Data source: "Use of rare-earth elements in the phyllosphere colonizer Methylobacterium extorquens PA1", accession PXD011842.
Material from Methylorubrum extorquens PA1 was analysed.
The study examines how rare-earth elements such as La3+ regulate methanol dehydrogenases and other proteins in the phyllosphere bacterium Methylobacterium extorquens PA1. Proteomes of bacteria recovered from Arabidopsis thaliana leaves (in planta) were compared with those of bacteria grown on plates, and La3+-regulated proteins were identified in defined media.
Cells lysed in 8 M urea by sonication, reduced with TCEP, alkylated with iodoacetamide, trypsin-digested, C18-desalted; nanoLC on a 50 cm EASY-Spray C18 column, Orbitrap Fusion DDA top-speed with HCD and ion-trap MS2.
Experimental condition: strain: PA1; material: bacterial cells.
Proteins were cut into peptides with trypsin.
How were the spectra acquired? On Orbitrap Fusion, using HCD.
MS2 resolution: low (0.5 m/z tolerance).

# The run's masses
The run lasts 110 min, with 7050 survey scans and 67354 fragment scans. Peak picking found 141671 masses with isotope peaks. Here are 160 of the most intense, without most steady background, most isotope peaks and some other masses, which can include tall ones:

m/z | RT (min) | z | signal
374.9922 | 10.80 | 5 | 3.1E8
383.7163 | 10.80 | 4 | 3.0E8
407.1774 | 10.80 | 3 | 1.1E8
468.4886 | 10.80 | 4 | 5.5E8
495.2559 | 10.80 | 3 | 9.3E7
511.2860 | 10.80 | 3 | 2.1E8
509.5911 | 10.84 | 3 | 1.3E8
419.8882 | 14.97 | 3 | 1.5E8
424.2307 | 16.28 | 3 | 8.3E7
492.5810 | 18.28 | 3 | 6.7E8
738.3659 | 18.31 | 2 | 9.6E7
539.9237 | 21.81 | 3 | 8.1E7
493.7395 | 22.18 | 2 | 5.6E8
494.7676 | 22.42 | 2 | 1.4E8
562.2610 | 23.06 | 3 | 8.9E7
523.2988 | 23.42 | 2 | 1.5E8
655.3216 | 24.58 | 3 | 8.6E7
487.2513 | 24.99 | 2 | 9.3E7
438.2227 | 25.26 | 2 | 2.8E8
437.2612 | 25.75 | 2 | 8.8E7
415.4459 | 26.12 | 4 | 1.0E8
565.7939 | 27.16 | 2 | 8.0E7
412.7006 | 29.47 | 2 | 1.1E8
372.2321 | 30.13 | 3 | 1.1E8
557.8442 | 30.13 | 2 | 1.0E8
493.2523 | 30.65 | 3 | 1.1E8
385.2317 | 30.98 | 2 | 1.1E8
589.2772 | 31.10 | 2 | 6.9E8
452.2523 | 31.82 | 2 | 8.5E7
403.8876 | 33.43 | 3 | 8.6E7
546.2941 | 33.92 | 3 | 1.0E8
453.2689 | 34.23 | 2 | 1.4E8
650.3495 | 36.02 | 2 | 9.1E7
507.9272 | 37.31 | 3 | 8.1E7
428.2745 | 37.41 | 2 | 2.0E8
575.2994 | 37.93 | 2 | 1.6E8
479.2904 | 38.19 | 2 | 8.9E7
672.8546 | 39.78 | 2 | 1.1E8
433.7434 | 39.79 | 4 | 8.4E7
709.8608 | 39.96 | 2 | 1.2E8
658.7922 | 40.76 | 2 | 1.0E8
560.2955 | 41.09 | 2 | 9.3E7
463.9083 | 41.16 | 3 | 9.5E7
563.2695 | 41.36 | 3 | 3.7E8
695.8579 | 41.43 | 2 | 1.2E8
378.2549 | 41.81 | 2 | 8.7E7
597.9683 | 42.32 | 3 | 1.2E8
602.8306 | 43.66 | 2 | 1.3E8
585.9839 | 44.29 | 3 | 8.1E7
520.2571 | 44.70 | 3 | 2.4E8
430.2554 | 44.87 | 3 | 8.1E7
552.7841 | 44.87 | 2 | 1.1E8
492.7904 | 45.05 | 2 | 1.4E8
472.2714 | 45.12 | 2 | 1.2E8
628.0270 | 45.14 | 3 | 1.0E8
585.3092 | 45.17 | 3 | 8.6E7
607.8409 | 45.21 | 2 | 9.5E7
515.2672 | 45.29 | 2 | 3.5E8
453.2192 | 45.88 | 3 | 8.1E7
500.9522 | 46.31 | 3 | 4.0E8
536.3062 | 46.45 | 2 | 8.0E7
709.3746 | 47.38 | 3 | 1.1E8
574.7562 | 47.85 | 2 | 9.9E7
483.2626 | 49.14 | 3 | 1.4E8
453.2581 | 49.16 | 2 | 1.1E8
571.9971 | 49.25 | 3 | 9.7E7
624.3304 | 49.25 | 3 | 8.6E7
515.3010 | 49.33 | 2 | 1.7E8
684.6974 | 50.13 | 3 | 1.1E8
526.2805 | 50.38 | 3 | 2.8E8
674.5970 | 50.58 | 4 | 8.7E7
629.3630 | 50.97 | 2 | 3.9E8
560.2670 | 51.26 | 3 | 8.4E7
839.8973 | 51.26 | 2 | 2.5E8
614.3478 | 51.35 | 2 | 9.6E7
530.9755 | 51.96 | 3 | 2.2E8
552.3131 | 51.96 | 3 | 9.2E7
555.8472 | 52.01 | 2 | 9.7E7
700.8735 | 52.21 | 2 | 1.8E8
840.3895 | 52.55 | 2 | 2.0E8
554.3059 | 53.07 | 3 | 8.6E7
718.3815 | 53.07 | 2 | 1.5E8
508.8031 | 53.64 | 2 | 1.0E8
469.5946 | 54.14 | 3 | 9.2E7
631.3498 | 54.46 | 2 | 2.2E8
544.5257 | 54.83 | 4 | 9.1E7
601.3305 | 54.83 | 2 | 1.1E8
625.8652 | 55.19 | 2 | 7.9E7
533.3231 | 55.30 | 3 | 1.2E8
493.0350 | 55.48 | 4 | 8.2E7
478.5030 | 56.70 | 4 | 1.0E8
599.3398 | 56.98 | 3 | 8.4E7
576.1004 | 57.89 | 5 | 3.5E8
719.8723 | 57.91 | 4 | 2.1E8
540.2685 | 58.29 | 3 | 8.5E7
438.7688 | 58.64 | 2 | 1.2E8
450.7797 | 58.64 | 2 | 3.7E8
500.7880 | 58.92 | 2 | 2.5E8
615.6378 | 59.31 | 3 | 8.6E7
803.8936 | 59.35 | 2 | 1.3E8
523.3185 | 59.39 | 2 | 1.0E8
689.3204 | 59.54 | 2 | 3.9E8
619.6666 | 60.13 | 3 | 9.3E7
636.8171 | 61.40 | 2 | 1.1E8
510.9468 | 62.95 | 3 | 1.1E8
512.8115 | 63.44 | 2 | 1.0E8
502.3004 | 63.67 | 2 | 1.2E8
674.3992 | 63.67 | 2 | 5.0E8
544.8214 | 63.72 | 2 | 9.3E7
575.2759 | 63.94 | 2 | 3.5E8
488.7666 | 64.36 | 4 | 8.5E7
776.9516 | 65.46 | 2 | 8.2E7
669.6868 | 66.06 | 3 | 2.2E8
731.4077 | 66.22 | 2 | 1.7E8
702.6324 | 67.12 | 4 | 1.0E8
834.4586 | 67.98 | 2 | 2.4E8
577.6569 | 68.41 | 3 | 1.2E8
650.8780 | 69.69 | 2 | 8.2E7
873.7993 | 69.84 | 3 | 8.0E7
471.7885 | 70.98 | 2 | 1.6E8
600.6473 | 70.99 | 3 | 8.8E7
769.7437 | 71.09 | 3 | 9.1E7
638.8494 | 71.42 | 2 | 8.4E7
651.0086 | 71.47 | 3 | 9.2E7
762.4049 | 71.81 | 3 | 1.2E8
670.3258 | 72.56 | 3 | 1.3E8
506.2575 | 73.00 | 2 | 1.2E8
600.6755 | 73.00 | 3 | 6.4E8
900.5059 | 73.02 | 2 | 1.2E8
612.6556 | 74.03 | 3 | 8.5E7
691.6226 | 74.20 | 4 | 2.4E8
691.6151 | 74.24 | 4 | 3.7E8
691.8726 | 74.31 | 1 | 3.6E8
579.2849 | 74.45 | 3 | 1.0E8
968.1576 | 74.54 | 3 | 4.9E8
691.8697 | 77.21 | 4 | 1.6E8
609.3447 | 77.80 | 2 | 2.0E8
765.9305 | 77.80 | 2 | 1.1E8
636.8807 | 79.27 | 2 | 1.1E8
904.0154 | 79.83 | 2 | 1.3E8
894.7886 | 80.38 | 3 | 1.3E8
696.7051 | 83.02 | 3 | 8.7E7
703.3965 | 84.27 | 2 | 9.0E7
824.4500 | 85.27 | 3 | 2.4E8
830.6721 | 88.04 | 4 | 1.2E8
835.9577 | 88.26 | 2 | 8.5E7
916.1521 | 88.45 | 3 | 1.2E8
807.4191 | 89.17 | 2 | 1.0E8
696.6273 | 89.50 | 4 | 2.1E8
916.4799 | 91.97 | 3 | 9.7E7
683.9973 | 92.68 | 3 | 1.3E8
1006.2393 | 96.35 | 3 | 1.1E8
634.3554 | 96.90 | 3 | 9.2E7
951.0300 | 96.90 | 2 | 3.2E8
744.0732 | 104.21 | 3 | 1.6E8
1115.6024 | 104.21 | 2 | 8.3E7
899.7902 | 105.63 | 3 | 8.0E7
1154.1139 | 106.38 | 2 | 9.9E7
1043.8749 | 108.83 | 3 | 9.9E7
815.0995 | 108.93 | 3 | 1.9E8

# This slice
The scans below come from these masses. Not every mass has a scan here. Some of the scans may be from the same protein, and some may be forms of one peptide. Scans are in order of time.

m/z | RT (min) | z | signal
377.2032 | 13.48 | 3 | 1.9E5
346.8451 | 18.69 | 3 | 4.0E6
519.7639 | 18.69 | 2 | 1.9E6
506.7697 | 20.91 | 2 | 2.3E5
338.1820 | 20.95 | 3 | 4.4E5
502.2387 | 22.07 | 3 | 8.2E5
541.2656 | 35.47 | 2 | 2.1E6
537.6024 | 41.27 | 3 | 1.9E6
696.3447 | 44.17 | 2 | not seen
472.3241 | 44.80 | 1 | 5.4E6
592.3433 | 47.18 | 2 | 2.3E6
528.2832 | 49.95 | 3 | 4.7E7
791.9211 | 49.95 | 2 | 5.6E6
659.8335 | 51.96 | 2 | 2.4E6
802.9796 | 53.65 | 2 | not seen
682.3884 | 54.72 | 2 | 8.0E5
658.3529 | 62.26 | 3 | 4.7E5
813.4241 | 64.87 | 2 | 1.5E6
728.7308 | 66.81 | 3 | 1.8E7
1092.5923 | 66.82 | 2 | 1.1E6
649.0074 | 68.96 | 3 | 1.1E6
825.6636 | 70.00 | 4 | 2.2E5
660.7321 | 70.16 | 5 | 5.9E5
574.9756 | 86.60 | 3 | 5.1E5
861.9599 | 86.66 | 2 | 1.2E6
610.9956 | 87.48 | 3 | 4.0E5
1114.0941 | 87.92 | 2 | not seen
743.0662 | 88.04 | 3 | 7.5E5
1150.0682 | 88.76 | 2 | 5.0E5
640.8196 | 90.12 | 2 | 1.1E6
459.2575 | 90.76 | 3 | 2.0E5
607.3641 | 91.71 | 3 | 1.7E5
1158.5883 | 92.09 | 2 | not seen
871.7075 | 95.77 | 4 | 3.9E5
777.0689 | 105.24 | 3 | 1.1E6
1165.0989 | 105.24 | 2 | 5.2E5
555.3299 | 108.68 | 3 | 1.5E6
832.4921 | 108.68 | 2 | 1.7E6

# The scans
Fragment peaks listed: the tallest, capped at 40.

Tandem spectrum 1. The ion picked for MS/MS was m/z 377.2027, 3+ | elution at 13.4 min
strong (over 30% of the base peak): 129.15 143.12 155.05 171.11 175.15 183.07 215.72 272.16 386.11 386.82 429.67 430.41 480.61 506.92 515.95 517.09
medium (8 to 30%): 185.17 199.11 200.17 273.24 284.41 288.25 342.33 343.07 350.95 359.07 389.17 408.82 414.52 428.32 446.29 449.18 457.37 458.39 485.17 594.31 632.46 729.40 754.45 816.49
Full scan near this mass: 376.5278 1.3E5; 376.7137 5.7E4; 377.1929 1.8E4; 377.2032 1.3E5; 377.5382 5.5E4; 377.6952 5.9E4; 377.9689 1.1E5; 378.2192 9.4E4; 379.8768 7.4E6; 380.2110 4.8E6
Proposed peptide: VATSPEDVRR
Estimated confidence: 0.99
Annotation:
ion	m/z
a2	143.12
b2	171.11
y1	175.15
y3++	215.72
b3	272.16
b6-H2O++	284.41
b7++	350.95
b4	359.07
y6++	386.11
y7++	429.67
y3	430.41
y8++	480.61
y9++	515.95
y6-NH3	754.45

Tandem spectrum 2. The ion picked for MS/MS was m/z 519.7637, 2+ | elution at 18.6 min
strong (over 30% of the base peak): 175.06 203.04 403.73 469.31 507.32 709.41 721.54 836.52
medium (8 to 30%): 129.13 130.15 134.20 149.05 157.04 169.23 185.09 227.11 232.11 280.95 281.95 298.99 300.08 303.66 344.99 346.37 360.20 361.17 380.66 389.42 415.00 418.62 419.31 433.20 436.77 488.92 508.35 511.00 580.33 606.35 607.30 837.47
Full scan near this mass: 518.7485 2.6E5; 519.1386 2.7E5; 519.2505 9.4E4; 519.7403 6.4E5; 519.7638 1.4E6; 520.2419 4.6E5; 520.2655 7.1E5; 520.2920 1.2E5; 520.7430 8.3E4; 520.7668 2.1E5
Proposed peptide: TTDDVFKGR
Estimated confidence: 0.99
Annotation:
ion	m/z
y1-H2O	157.04
a2 or y1	175.06
b2-H2O	185.09
b2	203.04
y2	232.11
y5++	303.66
y3	360.20
y6++	361.17
y7++	418.62
b4	433.20
y8++	469.31
y4	507.32
y4 M+1	508.35
p-H2O++	511.00
y5	606.35
y5 M+1	607.30
y6	721.54
y7	836.52
y7 M+1	837.47

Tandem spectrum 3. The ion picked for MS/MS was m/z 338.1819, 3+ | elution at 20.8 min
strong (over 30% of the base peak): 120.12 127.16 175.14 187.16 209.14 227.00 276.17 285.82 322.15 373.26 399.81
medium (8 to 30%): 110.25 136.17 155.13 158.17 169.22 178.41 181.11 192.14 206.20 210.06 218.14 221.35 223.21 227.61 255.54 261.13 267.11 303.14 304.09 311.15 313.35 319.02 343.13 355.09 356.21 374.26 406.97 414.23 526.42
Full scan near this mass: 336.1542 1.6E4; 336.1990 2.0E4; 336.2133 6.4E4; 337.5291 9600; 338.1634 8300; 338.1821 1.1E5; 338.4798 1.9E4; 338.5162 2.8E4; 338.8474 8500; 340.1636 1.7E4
Proposed peptide: AHLFGNPTR
Estimated confidence: 0.99
Annotation:
ion	m/z
imm. F	120.12
y1	175.14
a2	181.11
y3++	187.16
b2	209.14
y2	276.17
b3	322.15
y3-NH3	356.21
y3	373.26
y3 M+1	374.26

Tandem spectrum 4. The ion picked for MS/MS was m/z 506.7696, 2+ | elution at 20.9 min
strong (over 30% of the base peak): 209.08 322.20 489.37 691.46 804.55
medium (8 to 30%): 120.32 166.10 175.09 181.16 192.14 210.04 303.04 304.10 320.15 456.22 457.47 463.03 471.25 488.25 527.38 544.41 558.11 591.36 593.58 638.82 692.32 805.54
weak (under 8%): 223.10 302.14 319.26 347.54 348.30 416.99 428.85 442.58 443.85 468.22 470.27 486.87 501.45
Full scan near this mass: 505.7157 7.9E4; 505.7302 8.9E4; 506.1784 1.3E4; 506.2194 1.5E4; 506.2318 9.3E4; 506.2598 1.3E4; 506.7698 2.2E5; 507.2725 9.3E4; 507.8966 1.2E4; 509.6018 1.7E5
Same neutral mass as scan 3, at another charge and at about the same time. Shared peaks include scan 3's b2, b3 and y1.
Proposed peptide: AHLFGNPTR
Estimated confidence: 0.99
Annotation:
ion	m/z
imm. F	120.32
y1	175.09
a2	181.16
b2	209.08
b3	322.20
y4-NH3	470.27
y8++	471.25
y5-NH3	527.38
y5	544.41
y6	691.46
y6 M+1	692.32
y7	804.55
y7 M+1	805.54

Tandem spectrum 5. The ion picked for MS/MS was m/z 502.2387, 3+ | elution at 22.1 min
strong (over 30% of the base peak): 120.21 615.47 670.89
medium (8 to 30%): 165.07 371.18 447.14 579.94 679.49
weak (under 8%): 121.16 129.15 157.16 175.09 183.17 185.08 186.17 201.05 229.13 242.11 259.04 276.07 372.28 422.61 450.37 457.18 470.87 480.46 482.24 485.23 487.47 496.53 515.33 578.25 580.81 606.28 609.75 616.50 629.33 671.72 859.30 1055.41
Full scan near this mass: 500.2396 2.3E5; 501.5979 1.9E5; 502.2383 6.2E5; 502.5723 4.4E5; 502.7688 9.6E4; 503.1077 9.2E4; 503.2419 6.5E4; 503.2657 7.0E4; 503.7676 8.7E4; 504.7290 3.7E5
Proposed peptide: FQAEREDEEPVR
Estimated confidence: 0.99
Annotation:
ion	m/z
imm. F	120.21
y1-H2O	157.16
b3-H2O++	165.07
y1	175.09
y3++	186.17
b2-NH3	259.04
b2	276.07
y3	371.18
y3 M+1	372.28
y11-H2O+++	447.14
y4-H2O	482.24
y8++	515.33
y9++	579.94
y10++	615.47
y5	629.33
y11++	679.49
b7-NH3	859.30

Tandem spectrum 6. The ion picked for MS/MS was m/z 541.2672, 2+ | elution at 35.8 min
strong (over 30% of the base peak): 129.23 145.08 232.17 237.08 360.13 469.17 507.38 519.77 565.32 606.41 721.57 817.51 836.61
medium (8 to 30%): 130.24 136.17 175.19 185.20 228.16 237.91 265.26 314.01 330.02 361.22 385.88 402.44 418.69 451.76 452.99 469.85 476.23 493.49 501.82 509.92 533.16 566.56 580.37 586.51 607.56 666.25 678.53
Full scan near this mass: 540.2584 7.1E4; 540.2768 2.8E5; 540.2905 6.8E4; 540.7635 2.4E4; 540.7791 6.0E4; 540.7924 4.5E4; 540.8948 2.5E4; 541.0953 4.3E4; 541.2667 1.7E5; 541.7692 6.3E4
Compared with scan 2, this peptide measures about 43.01 Da heavier. Recurring here: scan 2's y2, y3, y4, y5, y6, y7, y7++ and y8++. Moved by the same mass: scan 2's b4 to 476.23.
Proposed peptide: [Carbamyl]-TTDDVFKGR
Estimated confidence: 0.90
Annotation:
ion	m/z
b1	145.08
y1	175.19
b2-H2O	228.16
y2	232.17
y3	360.13
b3	361.22
y7++	418.69
y8++	469.17
b4	476.23
y4	507.38
y5	606.41
y6	721.57
y7	836.61

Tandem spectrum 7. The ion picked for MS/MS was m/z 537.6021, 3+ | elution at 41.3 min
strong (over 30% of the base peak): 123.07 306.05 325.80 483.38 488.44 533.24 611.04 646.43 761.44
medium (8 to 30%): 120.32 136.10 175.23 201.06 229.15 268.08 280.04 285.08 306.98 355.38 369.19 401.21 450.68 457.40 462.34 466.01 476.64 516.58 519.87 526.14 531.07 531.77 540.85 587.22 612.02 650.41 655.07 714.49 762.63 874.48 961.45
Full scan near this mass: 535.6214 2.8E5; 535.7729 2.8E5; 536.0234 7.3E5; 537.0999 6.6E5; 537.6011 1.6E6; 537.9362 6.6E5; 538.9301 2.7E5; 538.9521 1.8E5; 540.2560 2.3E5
Proposed peptide: FHDLHSIDLATGER
Estimated confidence: 0.99
Annotation:
ion	m/z
y1	175.23
b2	285.08
b5++	325.80
b6++	369.19
y4	462.34
b8++	483.38
b9-H2O++	531.07
p-H2O+++	531.77
y5	533.24
y10-H2O++	540.85
y6	646.43
b5	650.41
y7	761.44
y7 M+1	762.63
y8	874.48
y9	961.45

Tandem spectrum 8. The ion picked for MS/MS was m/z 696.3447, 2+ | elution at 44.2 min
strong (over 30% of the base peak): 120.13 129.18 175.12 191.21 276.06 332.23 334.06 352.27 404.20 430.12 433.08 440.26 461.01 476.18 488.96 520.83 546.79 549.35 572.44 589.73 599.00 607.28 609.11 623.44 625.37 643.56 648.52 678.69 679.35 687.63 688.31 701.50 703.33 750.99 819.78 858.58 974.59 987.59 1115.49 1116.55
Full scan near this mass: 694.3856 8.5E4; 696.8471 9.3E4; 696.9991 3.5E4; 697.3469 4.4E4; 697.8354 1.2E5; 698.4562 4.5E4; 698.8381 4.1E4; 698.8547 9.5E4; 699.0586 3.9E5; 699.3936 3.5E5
Proposed peptide: AFLNAGDREWGR
Estimated confidence: 0.90
Annotation:
ion	m/z
imm. F	120.13
y1	175.12
a2	191.21
b3	332.23
p-H2O++	687.63
y5	703.33
b9	974.59

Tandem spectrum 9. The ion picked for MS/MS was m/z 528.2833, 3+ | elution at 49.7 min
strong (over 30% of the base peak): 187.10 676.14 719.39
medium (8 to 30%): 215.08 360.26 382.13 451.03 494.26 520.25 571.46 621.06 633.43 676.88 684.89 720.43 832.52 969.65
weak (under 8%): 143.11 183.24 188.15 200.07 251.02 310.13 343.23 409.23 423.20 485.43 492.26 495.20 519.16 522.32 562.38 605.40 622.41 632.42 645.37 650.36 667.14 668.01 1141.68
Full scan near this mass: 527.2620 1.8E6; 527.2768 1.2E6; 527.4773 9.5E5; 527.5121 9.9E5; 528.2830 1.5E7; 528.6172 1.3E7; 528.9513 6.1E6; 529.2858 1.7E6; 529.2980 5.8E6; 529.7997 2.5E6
Proposed peptide: TIQVGDHLPQATFR
Estimated confidence: 0.99
Annotation:
ion	m/z
a2	187.10
b2	215.08
b3	343.23
y6++	360.26
y3	423.20
y12-H2O+++	451.03
y8++	485.43
y4	494.26
y4 M+1	495.20
p-H2O+++	522.32
y10-H2O++	562.38
y10++	571.46
y5-NH3	605.40
y11++	621.06
y12-H2O++	676.14
y12++	684.89
y6	719.39
y6 M+1	720.43
y7	832.52
y8	969.65
y10	1141.68

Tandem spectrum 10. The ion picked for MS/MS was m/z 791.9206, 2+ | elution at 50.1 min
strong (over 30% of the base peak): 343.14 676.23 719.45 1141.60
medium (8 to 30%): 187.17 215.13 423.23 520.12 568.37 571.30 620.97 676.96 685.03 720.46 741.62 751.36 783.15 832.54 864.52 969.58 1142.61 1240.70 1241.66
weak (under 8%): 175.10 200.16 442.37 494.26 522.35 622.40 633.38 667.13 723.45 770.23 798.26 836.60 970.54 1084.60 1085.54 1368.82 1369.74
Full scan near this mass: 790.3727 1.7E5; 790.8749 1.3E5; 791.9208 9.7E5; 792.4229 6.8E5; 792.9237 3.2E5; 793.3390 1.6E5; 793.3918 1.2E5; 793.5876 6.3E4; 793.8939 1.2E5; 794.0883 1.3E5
Same neutral mass as scan 9, at another charge and at about the same time. Recurring here: scan 9's y4, y6, y7, y8, y10, y10++, y11++ and y12++.
Proposed peptide: TIQVGDHLPQATFR
Estimated confidence: 0.99
Annotation:
ion	m/z
y1	175.10
a2	187.17
b2	215.13
b3	343.14
y3	423.23
b4	442.37
y4	494.26
y10++	571.30
y11++	620.97
y5	622.40
y12-H2O++	676.23
y12++	685.03
y6	719.45
y6 M+1	720.46
a7	723.45
y13++	741.62
b7	751.36
p-H2O++	783.15
y7	832.54
a8	836.60
b8	864.52
y8	969.58
y8 M+1	970.54
y9	1084.60
y9 M+1	1085.54
y10	1141.60
y11	1240.70
y11 M+1	1241.66
y12	1368.82
y12 M+1	1369.74

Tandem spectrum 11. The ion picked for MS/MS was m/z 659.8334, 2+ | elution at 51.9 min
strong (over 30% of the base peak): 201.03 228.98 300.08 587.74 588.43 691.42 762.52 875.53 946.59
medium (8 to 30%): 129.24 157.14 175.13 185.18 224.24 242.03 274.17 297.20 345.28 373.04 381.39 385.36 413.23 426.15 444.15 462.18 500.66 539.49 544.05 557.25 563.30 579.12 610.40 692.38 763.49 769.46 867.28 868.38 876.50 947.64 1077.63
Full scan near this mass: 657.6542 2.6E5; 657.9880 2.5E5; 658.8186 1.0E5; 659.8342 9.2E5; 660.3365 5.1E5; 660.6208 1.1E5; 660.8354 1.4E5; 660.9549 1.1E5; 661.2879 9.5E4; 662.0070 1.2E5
Proposed peptide: GSPMALAQTGMVR
Estimated confidence: 0.99
Annotation:
ion	m/z
y1-H2O	157.14
y1	175.13
b3-H2O	224.24
b3	242.03
y2	274.17
a4	345.28
b5-H2O	426.15
b5	444.15
y4	462.18
y10++	539.49
b6	557.25
y5	563.30
y11++	587.74
b7-H2O	610.40
y6	691.42
y6 M+1	692.38
y7	762.52
y7 M+1	763.49
y8	875.53
y8 M+1	876.50
y9	946.59
y9 M+1	947.64
y10	1077.63

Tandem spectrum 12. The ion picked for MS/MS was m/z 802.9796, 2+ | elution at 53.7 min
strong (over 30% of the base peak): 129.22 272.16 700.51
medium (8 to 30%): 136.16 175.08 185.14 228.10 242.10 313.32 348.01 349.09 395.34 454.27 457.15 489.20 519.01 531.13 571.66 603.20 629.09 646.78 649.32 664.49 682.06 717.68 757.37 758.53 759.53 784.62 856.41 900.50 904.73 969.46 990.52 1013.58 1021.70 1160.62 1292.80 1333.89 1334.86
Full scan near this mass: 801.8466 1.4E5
Proposed peptide: IKAPLLIVQGANDPR
Estimated confidence: 0.99
Annotation:
ion	m/z
y1	175.08
b2	242.10
y2	272.16
b3	313.32
y6	629.09
y12++	646.78
y7	757.37
y8	856.41
y9	969.46
y12	1292.80
b13	1333.89
b13 M+1	1334.86

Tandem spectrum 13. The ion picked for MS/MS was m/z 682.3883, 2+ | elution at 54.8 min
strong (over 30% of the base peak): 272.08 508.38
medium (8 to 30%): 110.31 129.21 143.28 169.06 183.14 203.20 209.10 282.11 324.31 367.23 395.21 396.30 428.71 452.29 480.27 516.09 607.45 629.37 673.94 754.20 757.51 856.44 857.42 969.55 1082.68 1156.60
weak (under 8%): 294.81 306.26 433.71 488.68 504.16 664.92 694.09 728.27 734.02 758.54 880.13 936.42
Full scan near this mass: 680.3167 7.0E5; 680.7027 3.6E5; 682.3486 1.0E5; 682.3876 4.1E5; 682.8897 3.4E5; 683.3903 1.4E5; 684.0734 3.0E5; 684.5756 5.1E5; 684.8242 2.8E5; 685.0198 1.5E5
Against scan 12, the neutral mass is about 241.18 Da lighter. Shared peaks include scan 12's y2, y6, y7, y8 and y9.
Proposed peptide: APLLIVQGANDPR
Estimated confidence: 0.99
Annotation:
ion	m/z
b2	169.06
y2	272.08
b3	282.11
y6-H2O++	306.26
a4	367.23
b4	395.21
b4 M+1	396.30
y8++	428.71
a5	480.27
b5	508.38
b6	607.45
y6	629.37
y7	757.51
y7 M+1	758.54
y8	856.44
y8 M+1	857.42
y9	969.55
y10	1082.68

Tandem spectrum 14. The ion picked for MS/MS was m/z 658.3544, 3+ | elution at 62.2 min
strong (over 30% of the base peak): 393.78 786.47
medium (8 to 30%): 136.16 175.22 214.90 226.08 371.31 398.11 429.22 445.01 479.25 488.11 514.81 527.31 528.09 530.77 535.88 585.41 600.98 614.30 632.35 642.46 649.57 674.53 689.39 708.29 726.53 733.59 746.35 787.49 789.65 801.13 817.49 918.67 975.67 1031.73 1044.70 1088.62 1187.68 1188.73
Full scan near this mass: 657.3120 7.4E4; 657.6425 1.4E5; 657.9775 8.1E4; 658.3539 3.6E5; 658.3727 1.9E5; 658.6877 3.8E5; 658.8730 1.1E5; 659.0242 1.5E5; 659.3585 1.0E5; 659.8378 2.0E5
Proposed peptide: LGSDPTRFTIVPGAVDTAR
Estimated confidence: 0.90
Annotation:
ion	m/z
y1	175.22
y8++	393.78
b9-H2O++	479.25
b10-H2O++	535.88
b11-H2O++	585.41
y6	632.35
y7	689.39
y8	786.47
y8 M+1	787.49
y15++	801.13
b9	975.67
b10	1088.62
b11	1187.68
b11 M+1	1188.73

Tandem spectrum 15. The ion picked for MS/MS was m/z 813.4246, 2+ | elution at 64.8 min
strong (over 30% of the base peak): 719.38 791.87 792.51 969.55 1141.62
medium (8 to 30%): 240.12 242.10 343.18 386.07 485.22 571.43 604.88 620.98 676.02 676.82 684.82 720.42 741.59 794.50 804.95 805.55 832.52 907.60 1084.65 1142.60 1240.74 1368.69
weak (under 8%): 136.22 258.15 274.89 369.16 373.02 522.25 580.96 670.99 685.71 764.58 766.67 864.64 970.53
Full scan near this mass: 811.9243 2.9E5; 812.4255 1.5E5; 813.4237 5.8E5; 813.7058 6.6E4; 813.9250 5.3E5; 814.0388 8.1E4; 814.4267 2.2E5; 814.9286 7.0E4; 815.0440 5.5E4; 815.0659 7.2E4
Relative to scan 9, the neutral mass is about 43.01 Da heavier. Shared peaks include that scan's y6, y7, y8, y10, y10++, y11++ and y12++. Moved by the same mass: that scan's b2 to 258.15, b3 to 386.07.
Proposed peptide: [Carbamyl]-TIQVGDHLPQATFR
Estimated confidence: 0.85
Alternatives: another sequence or form 0.15
Annotation:
ion	m/z
b2-H2O	240.12
b2	258.15
b3-NH3	369.16
b3	386.07
b4	485.22
y10++	571.43
y11++	620.98
y12-H2O++	676.02
y12++	684.82
y6	719.38
y6 M+1	720.42
y13++	741.59
b7	794.50
y7	832.52
b8	907.60
y8	969.55
y8 M+1	970.53
y9	1084.65
y10	1141.62
y10 M+1	1142.60
y11	1240.74
y12	1368.69

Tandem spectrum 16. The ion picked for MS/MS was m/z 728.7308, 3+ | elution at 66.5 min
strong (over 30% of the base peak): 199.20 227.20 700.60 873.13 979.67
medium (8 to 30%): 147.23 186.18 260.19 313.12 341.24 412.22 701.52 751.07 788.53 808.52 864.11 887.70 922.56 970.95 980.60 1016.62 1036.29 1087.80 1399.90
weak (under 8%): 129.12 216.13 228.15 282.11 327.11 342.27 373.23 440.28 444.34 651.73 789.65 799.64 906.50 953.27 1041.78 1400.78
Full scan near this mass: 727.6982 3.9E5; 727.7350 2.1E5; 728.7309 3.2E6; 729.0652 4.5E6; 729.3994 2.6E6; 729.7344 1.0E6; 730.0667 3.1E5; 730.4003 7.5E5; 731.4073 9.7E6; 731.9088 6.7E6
Proposed peptide: ILNVEDTPSKAEVSGAEALLK
Estimated confidence: 0.99
Annotation:
ion	m/z
y1-H2O	129.12
y1	147.23
a2	199.20
b2	227.20
y2	260.19
b3	341.24
y3	373.23
b4	440.28
y14++	700.60
y7	701.52
y15++	751.07
y8	788.53
y8 M+1	789.65
y16-H2O++	799.64
y16++	808.52
y17-H2O++	864.11
y17++	873.13
y9	887.70
b18++	906.50
y18++	922.56
y19++	979.67
y10	1016.62
y20++	1036.29
y11	1087.80
y14	1399.90
y14 M+1	1400.78

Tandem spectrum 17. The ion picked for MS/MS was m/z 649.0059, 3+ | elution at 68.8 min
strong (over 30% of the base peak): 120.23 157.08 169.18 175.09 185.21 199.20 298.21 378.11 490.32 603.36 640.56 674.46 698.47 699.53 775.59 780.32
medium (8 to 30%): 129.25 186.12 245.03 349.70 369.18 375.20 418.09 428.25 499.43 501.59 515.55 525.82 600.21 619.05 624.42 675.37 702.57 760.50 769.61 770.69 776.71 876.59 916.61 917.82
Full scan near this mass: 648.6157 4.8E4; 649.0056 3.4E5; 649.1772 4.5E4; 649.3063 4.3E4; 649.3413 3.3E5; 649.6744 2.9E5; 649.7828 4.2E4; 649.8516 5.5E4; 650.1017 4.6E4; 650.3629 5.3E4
Proposed peptide: ALLAPVAC[Carbamidomethyl]ATTTTALDAER
Estimated confidence: 0.99
Annotation:
ion	m/z
a2 or y1-H2O	157.08
y1	175.09
b2	185.21
b3	298.21
b4	369.18
y3	375.20
y4	490.32
y5	603.36
y6	674.46
y6 M+1	675.37
y7	775.59
y8	876.59

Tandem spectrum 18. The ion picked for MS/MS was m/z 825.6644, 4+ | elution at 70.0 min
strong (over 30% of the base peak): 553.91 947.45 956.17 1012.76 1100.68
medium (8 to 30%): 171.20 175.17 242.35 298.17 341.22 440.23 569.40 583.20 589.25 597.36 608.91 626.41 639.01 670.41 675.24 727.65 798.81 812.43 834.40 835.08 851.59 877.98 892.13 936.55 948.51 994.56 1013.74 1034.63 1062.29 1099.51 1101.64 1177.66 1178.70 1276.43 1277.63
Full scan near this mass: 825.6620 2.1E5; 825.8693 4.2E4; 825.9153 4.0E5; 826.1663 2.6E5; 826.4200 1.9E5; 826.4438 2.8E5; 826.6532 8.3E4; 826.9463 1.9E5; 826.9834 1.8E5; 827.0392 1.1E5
Proposed peptide: VLAAHEEADIGAVLQDAETHEPVAYSVTHAR
Estimated confidence: 0.90
Annotation:
ion	m/z
y1	175.17
b11++	553.91
b13++	639.01
y6	670.41
y15++	834.40
y16++	892.13
b9	936.55
y17++	956.17
y18++	1012.76
y19++	1062.29
y10	1100.68
y10 M+1	1101.64
b12	1177.66

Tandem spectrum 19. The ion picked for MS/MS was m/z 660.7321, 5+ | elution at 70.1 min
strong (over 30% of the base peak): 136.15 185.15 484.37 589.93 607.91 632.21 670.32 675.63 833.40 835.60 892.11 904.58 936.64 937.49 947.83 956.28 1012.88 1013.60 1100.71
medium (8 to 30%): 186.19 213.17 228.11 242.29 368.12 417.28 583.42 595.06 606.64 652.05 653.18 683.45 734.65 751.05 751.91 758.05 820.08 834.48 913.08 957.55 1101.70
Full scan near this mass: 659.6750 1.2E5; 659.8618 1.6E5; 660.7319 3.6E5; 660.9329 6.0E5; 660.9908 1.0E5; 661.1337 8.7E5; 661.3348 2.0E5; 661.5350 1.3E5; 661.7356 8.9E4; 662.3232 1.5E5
The same neutral mass as scan 18, in a different charge state and at about the same time. Recurring here: that scan's b9, y6, y10, y16++, y17++ and y18++.
Proposed peptide: VLAAHEEADIGAVLQDAETHEPVAYSVTHAR
Estimated confidence: 0.99
Annotation:
ion	m/z
imm. Y	136.15
a2	185.15
b2	213.17
y7++	417.28
y4	484.37
y5	583.42
y16+++	595.06
y6	670.32
y18+++	675.63
y13++	734.65
y7	833.40
y16++	892.11
y8	904.58
b9	936.64
b9 M+1	937.49
y17++	956.28
y18++	1012.88
y10	1100.71
y10 M+1	1101.70

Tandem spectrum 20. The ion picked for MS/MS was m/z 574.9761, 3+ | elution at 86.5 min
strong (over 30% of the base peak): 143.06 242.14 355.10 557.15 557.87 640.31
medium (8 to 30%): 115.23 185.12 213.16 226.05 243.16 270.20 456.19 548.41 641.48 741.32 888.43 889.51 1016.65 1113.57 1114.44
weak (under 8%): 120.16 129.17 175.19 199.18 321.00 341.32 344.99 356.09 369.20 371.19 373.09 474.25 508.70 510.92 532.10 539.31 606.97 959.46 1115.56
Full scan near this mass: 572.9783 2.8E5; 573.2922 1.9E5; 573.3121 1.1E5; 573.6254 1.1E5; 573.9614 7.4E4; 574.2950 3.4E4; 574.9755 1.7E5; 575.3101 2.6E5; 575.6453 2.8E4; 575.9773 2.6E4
Proposed peptide: [Carbamyl]-VVLVGVPGAFTPAC[Carbamidomethyl]HR
Estimated confidence: 0.90
Annotation:
ion	m/z
a1	115.23
imm. F	120.16
b1	143.06
y1	175.19
b2	242.14
b3	355.10
b3 M+1	356.09
y6++	371.19
y9++	508.70
y10-H2O++	548.41
y10++	557.15
y11++	606.97
y5	640.31
y5 M+1	641.48
y6	741.32
y7	888.43
y8	959.46
y9	1016.65
y10	1113.57
y10 M+1	1114.44

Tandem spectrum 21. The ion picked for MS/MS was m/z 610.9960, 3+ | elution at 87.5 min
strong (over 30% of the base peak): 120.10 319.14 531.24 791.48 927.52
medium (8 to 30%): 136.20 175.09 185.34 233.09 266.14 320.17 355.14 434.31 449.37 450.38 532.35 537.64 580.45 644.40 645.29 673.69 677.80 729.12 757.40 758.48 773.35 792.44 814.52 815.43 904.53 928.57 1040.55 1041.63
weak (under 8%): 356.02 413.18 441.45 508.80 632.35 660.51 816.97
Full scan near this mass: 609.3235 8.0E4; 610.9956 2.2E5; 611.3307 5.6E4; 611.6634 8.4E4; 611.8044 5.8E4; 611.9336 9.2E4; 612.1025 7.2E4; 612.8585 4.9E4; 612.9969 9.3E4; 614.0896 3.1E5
Proposed peptide: GDRISLDGLLFLPDGSR
Estimated confidence: 0.99
Annotation:
ion	m/z
imm. F	120.10
y1	175.09
y5++	266.14
y3	319.14
y4	434.31
y5	531.24
y5 M+1	532.35
y10++	537.64
y6	644.40
y6 M+1	645.29
b7	757.40
y7-H2O	773.35
y7	791.48
y7 M+1	792.44
b8	814.52
y8	904.53
b9	927.52
b9 M+1	928.57
b10	1040.55
b10 M+1	1041.63

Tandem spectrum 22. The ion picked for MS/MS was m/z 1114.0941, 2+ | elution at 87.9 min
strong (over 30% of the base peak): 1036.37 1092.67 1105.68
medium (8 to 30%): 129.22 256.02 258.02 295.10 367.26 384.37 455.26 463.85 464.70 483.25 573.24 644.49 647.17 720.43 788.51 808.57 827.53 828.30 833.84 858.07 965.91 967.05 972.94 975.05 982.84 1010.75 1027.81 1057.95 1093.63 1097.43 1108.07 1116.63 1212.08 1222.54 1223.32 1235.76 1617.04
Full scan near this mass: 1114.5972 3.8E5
Proposed peptide: [Carbamyl]-ILNVEDTPSKAEVSGAEALLK
Estimated confidence: 0.40
Alternatives: another sequence or form 0.60
Annotation:
ion	m/z
a1 or y1-H2O	129.22
b3-NH3	367.26
b3	384.37
a4	455.26
b4	483.25
y5	573.24
y6	644.49
b13++	720.43
y8	788.51
y16++	808.57
b7	828.30
y20++	1036.37

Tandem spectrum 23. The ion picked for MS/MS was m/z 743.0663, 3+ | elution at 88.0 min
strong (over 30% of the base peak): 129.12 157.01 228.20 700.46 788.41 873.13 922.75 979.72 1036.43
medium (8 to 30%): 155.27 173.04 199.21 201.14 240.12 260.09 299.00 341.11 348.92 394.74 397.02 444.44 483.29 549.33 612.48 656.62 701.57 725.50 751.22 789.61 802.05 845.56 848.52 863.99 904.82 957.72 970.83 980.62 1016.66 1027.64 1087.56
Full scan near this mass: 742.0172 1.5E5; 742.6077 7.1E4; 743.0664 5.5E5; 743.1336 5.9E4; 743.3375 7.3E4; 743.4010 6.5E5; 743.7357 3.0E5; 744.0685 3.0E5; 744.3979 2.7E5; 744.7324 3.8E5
Compared with scan 16, this peptide measures about 43.01 Da heavier. Shared peaks include that scan's y10, y11, y14++, y15++, y17++, y18++, y19++ and y20++. Moved by the same mass: that scan's b4 to 483.29.
Proposed peptide: [Carbamyl]-ILNVEDTPSKAEVSGAEALLK
Estimated confidence: 0.85
Alternatives: another sequence or form 0.15
Annotation:
ion	m/z
a1 or y1-H2O	129.12
b1	157.01
y2	260.09
y8++	394.74
y4 or y9++	444.44
b4	483.29
b5	612.48
y14++	700.46
y15++	751.22
y8	788.41
y17-H2O++	863.99
y17++	873.13
y18++	922.75
y19++	979.72
y10	1016.66
y20++	1036.43
y11	1087.56

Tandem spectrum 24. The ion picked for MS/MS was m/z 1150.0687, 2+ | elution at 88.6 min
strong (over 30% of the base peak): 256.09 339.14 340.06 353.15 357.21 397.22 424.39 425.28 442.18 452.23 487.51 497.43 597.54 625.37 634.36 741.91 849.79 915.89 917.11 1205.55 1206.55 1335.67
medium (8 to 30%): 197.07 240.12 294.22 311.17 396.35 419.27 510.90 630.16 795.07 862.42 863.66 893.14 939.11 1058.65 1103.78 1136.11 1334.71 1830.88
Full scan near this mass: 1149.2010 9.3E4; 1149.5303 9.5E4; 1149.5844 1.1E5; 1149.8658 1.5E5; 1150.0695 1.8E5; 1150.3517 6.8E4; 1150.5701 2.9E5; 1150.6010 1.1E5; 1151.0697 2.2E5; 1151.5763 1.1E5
Proposed peptide: not identified

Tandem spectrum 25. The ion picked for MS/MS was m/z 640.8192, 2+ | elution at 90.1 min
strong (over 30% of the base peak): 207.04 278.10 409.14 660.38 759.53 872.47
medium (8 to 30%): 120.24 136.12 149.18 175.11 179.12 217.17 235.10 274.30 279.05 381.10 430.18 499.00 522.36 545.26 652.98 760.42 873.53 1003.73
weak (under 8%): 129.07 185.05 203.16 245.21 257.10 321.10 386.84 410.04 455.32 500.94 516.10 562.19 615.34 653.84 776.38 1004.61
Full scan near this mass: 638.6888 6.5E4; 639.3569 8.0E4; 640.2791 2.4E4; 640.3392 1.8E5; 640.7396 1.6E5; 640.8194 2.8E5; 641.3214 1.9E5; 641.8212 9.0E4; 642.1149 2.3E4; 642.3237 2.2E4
Proposed peptide: [Carbamyl]-YAMLVDDGVVR
Estimated confidence: 0.90
Annotation:
ion	m/z
imm. Y	136.12
y1	175.11
a1	179.12
b1	207.04
y2-NH3	257.10
y2	274.30
b2	278.10
a3	381.10
b3	409.14
b3 M+1	410.04
y4	430.18
b4	522.36
y5	545.26
y6	660.38
y7	759.53
y7 M+1	760.42
y8	872.47
y8 M+1	873.53

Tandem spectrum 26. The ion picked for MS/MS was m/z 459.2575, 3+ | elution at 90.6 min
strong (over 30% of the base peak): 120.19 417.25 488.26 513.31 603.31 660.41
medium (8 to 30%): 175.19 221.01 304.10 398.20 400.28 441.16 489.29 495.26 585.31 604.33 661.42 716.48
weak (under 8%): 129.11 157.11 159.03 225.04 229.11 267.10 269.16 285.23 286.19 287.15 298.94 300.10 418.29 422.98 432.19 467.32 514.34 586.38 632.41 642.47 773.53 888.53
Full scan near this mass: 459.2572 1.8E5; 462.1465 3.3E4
Proposed peptide: KGVLDFLDALER
Estimated confidence: 0.99
Annotation:
ion	m/z
imm. F	120.19
y1-H2O	157.11
y1	175.19
b3-H2O	267.10
b3	285.23
y2-NH3	287.15
y2	304.10
b4	398.20
y3-NH3	400.28
y3	417.25
y3 M+1	418.29
y7++	432.19
y4	488.26
y4 M+1	489.29
b5-H2O	495.26
b5	513.31
b5 M+1	514.34
y5-H2O	585.31
y5	603.31
y5 M+1	604.33
b6	660.41
b6 M+1	661.42
y6	716.48
b7	773.53
b8	888.53

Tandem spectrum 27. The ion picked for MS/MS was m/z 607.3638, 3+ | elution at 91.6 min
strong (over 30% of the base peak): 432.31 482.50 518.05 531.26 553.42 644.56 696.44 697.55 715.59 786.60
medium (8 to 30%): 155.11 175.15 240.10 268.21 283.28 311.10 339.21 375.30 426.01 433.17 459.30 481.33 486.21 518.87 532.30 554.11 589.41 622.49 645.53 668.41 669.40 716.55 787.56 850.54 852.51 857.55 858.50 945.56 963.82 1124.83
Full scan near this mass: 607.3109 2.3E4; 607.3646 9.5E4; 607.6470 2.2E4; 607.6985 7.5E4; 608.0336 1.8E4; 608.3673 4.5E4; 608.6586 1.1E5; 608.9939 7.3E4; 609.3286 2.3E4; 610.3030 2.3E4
Proposed peptide: RDLTPIPGIAAAIVGLSR
Estimated confidence: 0.99
Annotation:
ion	m/z
y1	175.15
y3	375.30
b8++	426.01
y4	432.31
y4 M+1	433.17
b9++	482.50
b4 or y10++	486.21
b10++	518.05
y5	531.26
y5 M+1	532.30
b11++	553.42
y6	644.56
y14++ or a6	668.41
b6	696.44
b6 M+1	697.55
y7	715.59
y7 M+1	716.55
y8	786.60
y8 M+1	787.56
b8	850.54
y9	857.55
b9-H2O	945.56
b9	963.82
y12	1124.83

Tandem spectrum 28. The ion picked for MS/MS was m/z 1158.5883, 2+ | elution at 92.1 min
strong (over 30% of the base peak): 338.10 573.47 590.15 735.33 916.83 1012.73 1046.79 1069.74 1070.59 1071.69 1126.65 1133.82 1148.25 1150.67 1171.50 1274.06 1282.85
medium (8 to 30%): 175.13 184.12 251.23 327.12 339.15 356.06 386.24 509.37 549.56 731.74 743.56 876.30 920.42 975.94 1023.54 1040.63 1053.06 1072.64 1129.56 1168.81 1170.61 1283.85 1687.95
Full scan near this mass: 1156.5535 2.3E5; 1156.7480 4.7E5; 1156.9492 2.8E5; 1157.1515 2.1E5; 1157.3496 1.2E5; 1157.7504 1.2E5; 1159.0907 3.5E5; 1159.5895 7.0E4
Proposed peptide: NPGSYAC[Carbamidomethyl]GIDLVGPANLETLVR
Estimated confidence: 0.90
Annotation:
ion	m/z
y1	175.13
a2	184.12
b3-H2O	251.23
b4-H2O	338.10
b4	356.06
b6	590.15
b9	920.42
y9	1012.73
y20++	1053.06
y10	1069.74
b11	1148.25
y11	1168.81

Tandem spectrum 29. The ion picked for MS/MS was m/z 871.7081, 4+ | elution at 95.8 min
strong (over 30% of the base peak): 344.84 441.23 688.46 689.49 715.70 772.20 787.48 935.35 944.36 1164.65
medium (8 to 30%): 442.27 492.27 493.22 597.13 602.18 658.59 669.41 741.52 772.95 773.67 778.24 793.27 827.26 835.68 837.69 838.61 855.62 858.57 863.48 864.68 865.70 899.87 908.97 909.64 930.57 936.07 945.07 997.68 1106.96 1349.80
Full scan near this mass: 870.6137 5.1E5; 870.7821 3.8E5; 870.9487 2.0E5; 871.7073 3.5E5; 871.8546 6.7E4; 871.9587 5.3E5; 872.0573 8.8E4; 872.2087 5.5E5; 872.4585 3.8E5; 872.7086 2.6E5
Proposed peptide: RLGWVAPHEGVLNIWSAPIDDLDAAVPVTTDR
Estimated confidence: 0.90
Annotation:
ion	m/z
y6++	344.84
y4	492.27
b11++	602.18
b12++	658.59
y6	688.46
y6 M+1	689.49
b13++	715.70
b14++	772.20
y7	787.48
y8	858.57
b16++	908.97
b17++	944.36
b20++	1106.96

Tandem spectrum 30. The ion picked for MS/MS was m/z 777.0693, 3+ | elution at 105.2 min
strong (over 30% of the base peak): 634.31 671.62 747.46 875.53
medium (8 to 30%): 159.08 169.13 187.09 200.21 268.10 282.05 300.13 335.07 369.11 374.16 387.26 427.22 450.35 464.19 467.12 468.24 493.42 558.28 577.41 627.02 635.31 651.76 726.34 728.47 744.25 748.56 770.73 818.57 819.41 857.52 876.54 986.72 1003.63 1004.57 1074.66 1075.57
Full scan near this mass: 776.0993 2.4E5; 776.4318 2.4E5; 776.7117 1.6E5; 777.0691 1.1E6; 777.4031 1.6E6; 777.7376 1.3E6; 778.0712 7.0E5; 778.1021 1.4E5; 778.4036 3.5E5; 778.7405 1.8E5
Proposed peptide: SVLSVEEMLPAVAQGALGIEC[Carbamidomethyl]R
Estimated confidence: 0.99
Annotation:
ion	m/z
b2-H2O	169.13
b2	187.09
b3	300.13
y2	335.07
b4	387.26
y3	464.19
y4	577.41
y5	634.31
y5 M+1	635.31
y13++	671.62
y6	747.46
y6 M+1	748.56
y7	818.57
b8-H2O or y8-H2O	857.52
y8 or b8	875.53
y9	1003.63
y9 M+1	1004.57
y10	1074.66

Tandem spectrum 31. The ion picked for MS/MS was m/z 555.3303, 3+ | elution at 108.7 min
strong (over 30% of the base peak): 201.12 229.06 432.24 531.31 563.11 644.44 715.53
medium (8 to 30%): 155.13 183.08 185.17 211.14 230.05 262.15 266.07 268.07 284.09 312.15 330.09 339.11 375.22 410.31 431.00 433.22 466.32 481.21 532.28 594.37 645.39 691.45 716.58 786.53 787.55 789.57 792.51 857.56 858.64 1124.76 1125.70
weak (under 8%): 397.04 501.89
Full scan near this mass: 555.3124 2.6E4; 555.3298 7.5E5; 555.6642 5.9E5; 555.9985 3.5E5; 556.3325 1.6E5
Relative to scan 27, this peptide measures about 156.10 Da lighter. The peaks in common include that scan's y3, y4, y5, y6, y7, y8, y9 and y12.
Proposed peptide: DLTPIPGIAAAIVGLSR
Estimated confidence: 0.99
Annotation:
ion	m/z
a2	201.12
b2-H2O	211.14
b2	229.06
y2	262.15
b3-H2O	312.15
b3	330.09
y3	375.22
b9-H2O++	431.00
y4	432.24
y4 M+1	433.22
b10-H2O++	466.32
b11-H2O++	501.89
y5	531.31
y5 M+1	532.28
y12++	563.11
y6	644.44
y7	715.53
y7 M+1	716.58
y8	786.53
y8 M+1	787.55
y9	857.56
y9 M+1	858.64
y12	1124.76

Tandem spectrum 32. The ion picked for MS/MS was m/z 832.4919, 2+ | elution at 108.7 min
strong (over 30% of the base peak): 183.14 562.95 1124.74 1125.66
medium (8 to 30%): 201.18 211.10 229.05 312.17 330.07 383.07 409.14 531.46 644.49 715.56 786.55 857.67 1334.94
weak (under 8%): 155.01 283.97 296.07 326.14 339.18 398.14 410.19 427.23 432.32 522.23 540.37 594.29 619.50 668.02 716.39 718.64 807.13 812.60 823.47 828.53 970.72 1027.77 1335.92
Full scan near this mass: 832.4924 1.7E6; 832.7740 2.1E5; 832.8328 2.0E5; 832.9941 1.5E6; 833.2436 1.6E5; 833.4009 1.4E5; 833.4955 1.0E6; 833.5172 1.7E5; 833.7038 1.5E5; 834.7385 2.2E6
The same neutral mass as scan 31, at another charge and at about the same time. Recurring here: that scan's y4, y5, y6, y7, y8, y9, y12 and y12++.
Proposed peptide: DLTPIPGIAAAIVGLSR
Estimated confidence: 0.99
Annotation:
ion	m/z
a2	201.18
b2-H2O	211.10
b2	229.05
b3-H2O	312.17
b3	330.07
b4-H2O	409.14
b4	427.23
y4	432.32
b5-H2O	522.23
y5	531.46
b5	540.37
y12++	562.95
y6	644.49
y14++	668.02
y7	715.56
y7 M+1	716.39
y15++	718.64
y8	786.55
p-H2O++	823.47
y9	857.67
y10	970.72
y11	1027.77
y12	1124.74
y12 M+1	1125.66
y14	1334.94
y14 M+1	1335.92

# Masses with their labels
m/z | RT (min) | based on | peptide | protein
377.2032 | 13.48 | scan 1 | VATSPEDVRR | Uncharacterized protein (A0AAX3WC83)
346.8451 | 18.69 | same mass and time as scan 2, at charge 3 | TTDDVFKGR | Glutathione-dependent peroxiredoxin (A0A1S1P7G3)
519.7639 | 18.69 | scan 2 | TTDDVFKGR | Glutathione-dependent peroxiredoxin (A0A1S1P7G3)
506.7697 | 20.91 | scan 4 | AHLFGNPTR | Peptidase S9 prolyl oligopeptidase catalytic domain-containing protein (Q8RPA3)
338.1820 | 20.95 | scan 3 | AHLFGNPTR | Peptidase S9 prolyl oligopeptidase catalytic domain-containing protein (Q8RPA3)
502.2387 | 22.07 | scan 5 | FQAEREDEEPVR | Glycosyl transferase group 1 (B7KQI7)
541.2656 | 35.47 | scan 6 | [Carbamyl]-TTDDVFKGR | Glutathione-dependent peroxiredoxin (A0A1S1P7G3)
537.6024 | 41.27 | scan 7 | FHDLHSIDLATGER | Peptidase S9 prolyl oligopeptidase catalytic domain-containing protein (Q8RPA3)
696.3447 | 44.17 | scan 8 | AFLNAGDREWGR | a variant or close relative of Peptidase S9 prolyl oligopeptidase catalytic domain-containing protein (Q8RPA3)
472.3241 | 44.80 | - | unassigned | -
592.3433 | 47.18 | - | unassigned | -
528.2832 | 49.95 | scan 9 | TIQVGDHLPQATFR | Glutathione-dependent peroxiredoxin (A0A1S1P7G3)
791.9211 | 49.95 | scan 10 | TIQVGDHLPQATFR | Glutathione-dependent peroxiredoxin (A0A1S1P7G3)
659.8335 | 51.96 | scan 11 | GSPMALAQTGMVR | hemC
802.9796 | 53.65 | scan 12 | IKAPLLIVQGANDPR | Peptidase S9 prolyl oligopeptidase catalytic domain-containing protein (Q8RPA3)
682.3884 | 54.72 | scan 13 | APLLIVQGANDPR | Peptidase S9 prolyl oligopeptidase catalytic domain-containing protein (Q8RPA3)
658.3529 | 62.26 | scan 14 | LGSDPTRFTIVPGAVDTAR | Glycosyl transferase group 1 (B7KQI7)
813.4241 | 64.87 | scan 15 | [Carbamyl]-TIQVGDHLPQATFR | Glutathione-dependent peroxiredoxin (A0A1S1P7G3)
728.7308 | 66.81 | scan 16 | ILNVEDTPSKAEVSGAEALLK | Glutathione-dependent peroxiredoxin (A0A1S1P7G3)
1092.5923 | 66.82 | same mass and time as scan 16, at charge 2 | ILNVEDTPSKAEVSGAEALLK | Glutathione-dependent peroxiredoxin (A0A1S1P7G3)
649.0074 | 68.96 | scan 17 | ALLAPVAC[Carbamidomethyl]ATTTTALDAER | hemC
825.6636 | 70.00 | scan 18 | VLAAHEEADIGAVLQDAETHEPVAYSVTHAR | Peptidase S9 prolyl oligopeptidase catalytic domain-containing protein (Q8RPA3)
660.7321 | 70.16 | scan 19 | VLAAHEEADIGAVLQDAETHEPVAYSVTHAR | Peptidase S9 prolyl oligopeptidase catalytic domain-containing protein (Q8RPA3)
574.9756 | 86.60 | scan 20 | [Carbamyl]-VVLVGVPGAFTPAC[Carbamidomethyl]HR | Glutathione-dependent peroxiredoxin (A0A1S1P7G3)
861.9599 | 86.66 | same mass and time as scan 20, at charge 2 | [Carbamyl]-VVLVGVPGAFTPAC[Carbamidomethyl]HR | Glutathione-dependent peroxiredoxin (A0A1S1P7G3)
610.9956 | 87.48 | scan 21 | GDRISLDGLLFLPDGSR | hemC
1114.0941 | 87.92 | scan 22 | [Carbamyl]-ILNVEDTPSKAEVSGAEALLK (only a guess) | Glutathione-dependent peroxiredoxin (A0A1S1P7G3), if the peptide is right
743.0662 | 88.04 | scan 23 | [Carbamyl]-ILNVEDTPSKAEVSGAEALLK | Glutathione-dependent peroxiredoxin (A0A1S1P7G3)
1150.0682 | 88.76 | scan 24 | unassigned | -
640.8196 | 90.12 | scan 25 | [Carbamyl]-YAMLVDDGVVR | Glutathione-dependent peroxiredoxin (A0A1S1P7G3)
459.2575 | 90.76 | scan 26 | KGVLDFLDALER | Glycosyl transferase group 1 (B7KQI7)
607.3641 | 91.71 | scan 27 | RDLTPIPGIAAAIVGLSR | Peptidase S9 prolyl oligopeptidase catalytic domain-containing protein (Q8RPA3)
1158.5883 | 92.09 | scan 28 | NPGSYAC[Carbamidomethyl]GIDLVGPANLETLVR | Peptidase S9 prolyl oligopeptidase catalytic domain-containing protein (Q8RPA3)
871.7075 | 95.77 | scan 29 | RLGWVAPHEGVLNIWSAPIDDLDAAVPVTTDR | Peptidase S9 prolyl oligopeptidase catalytic domain-containing protein (Q8RPA3)
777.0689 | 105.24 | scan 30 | SVLSVEEMLPAVAQGALGIEC[Carbamidomethyl]R | hemC
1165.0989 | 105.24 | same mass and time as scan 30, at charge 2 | SVLSVEEMLPAVAQGALGIEC[Carbamidomethyl]R | hemC
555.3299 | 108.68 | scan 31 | DLTPIPGIAAAIVGLSR | Peptidase S9 prolyl oligopeptidase catalytic domain-containing protein (Q8RPA3)
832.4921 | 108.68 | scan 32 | DLTPIPGIAAAIVGLSR | Peptidase S9 prolyl oligopeptidase catalytic domain-containing protein (Q8RPA3)

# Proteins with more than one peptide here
- Scans 2, 6, 9, 10, 15, 16, 20, 23 and 25: 5 peptides of Glutathione-dependent peroxiredoxin (BK022_06825, A0A1S1P7G3, Methylorubrum extorquens). These scans cover residues 2-15, 26-34, 36-51 and 127-158 of its 160 residues. Scan 22 may belong here too.
- Scans 3, 4, 7, 8, 12, 13, 18, 19, 27, 28, 29, 31 and 32: 10 peptides of Peptidase S9 prolyl oligopeptidase catalytic domain-containing protein (Q8RPA3, Methylorubrum extorquens) or of its close relatives.
- Scans 5, 14 and 26: 3 peptides of Glycosyl transferase group 1 (Mchl_2912, B7KQI7, Methylorubrum extorquens). These scans cover residues 172-190, 197-208 and 219-230 of its 412 residues.
- Scans 11, 17, 21 and 30: 4 peptides of Porphobilinogen deaminase (hemC, B7KWK1, Methylorubrum extorquens). These scans cover residues 13-25, 187-208, 216-234 and 256-272 of its 309 residues.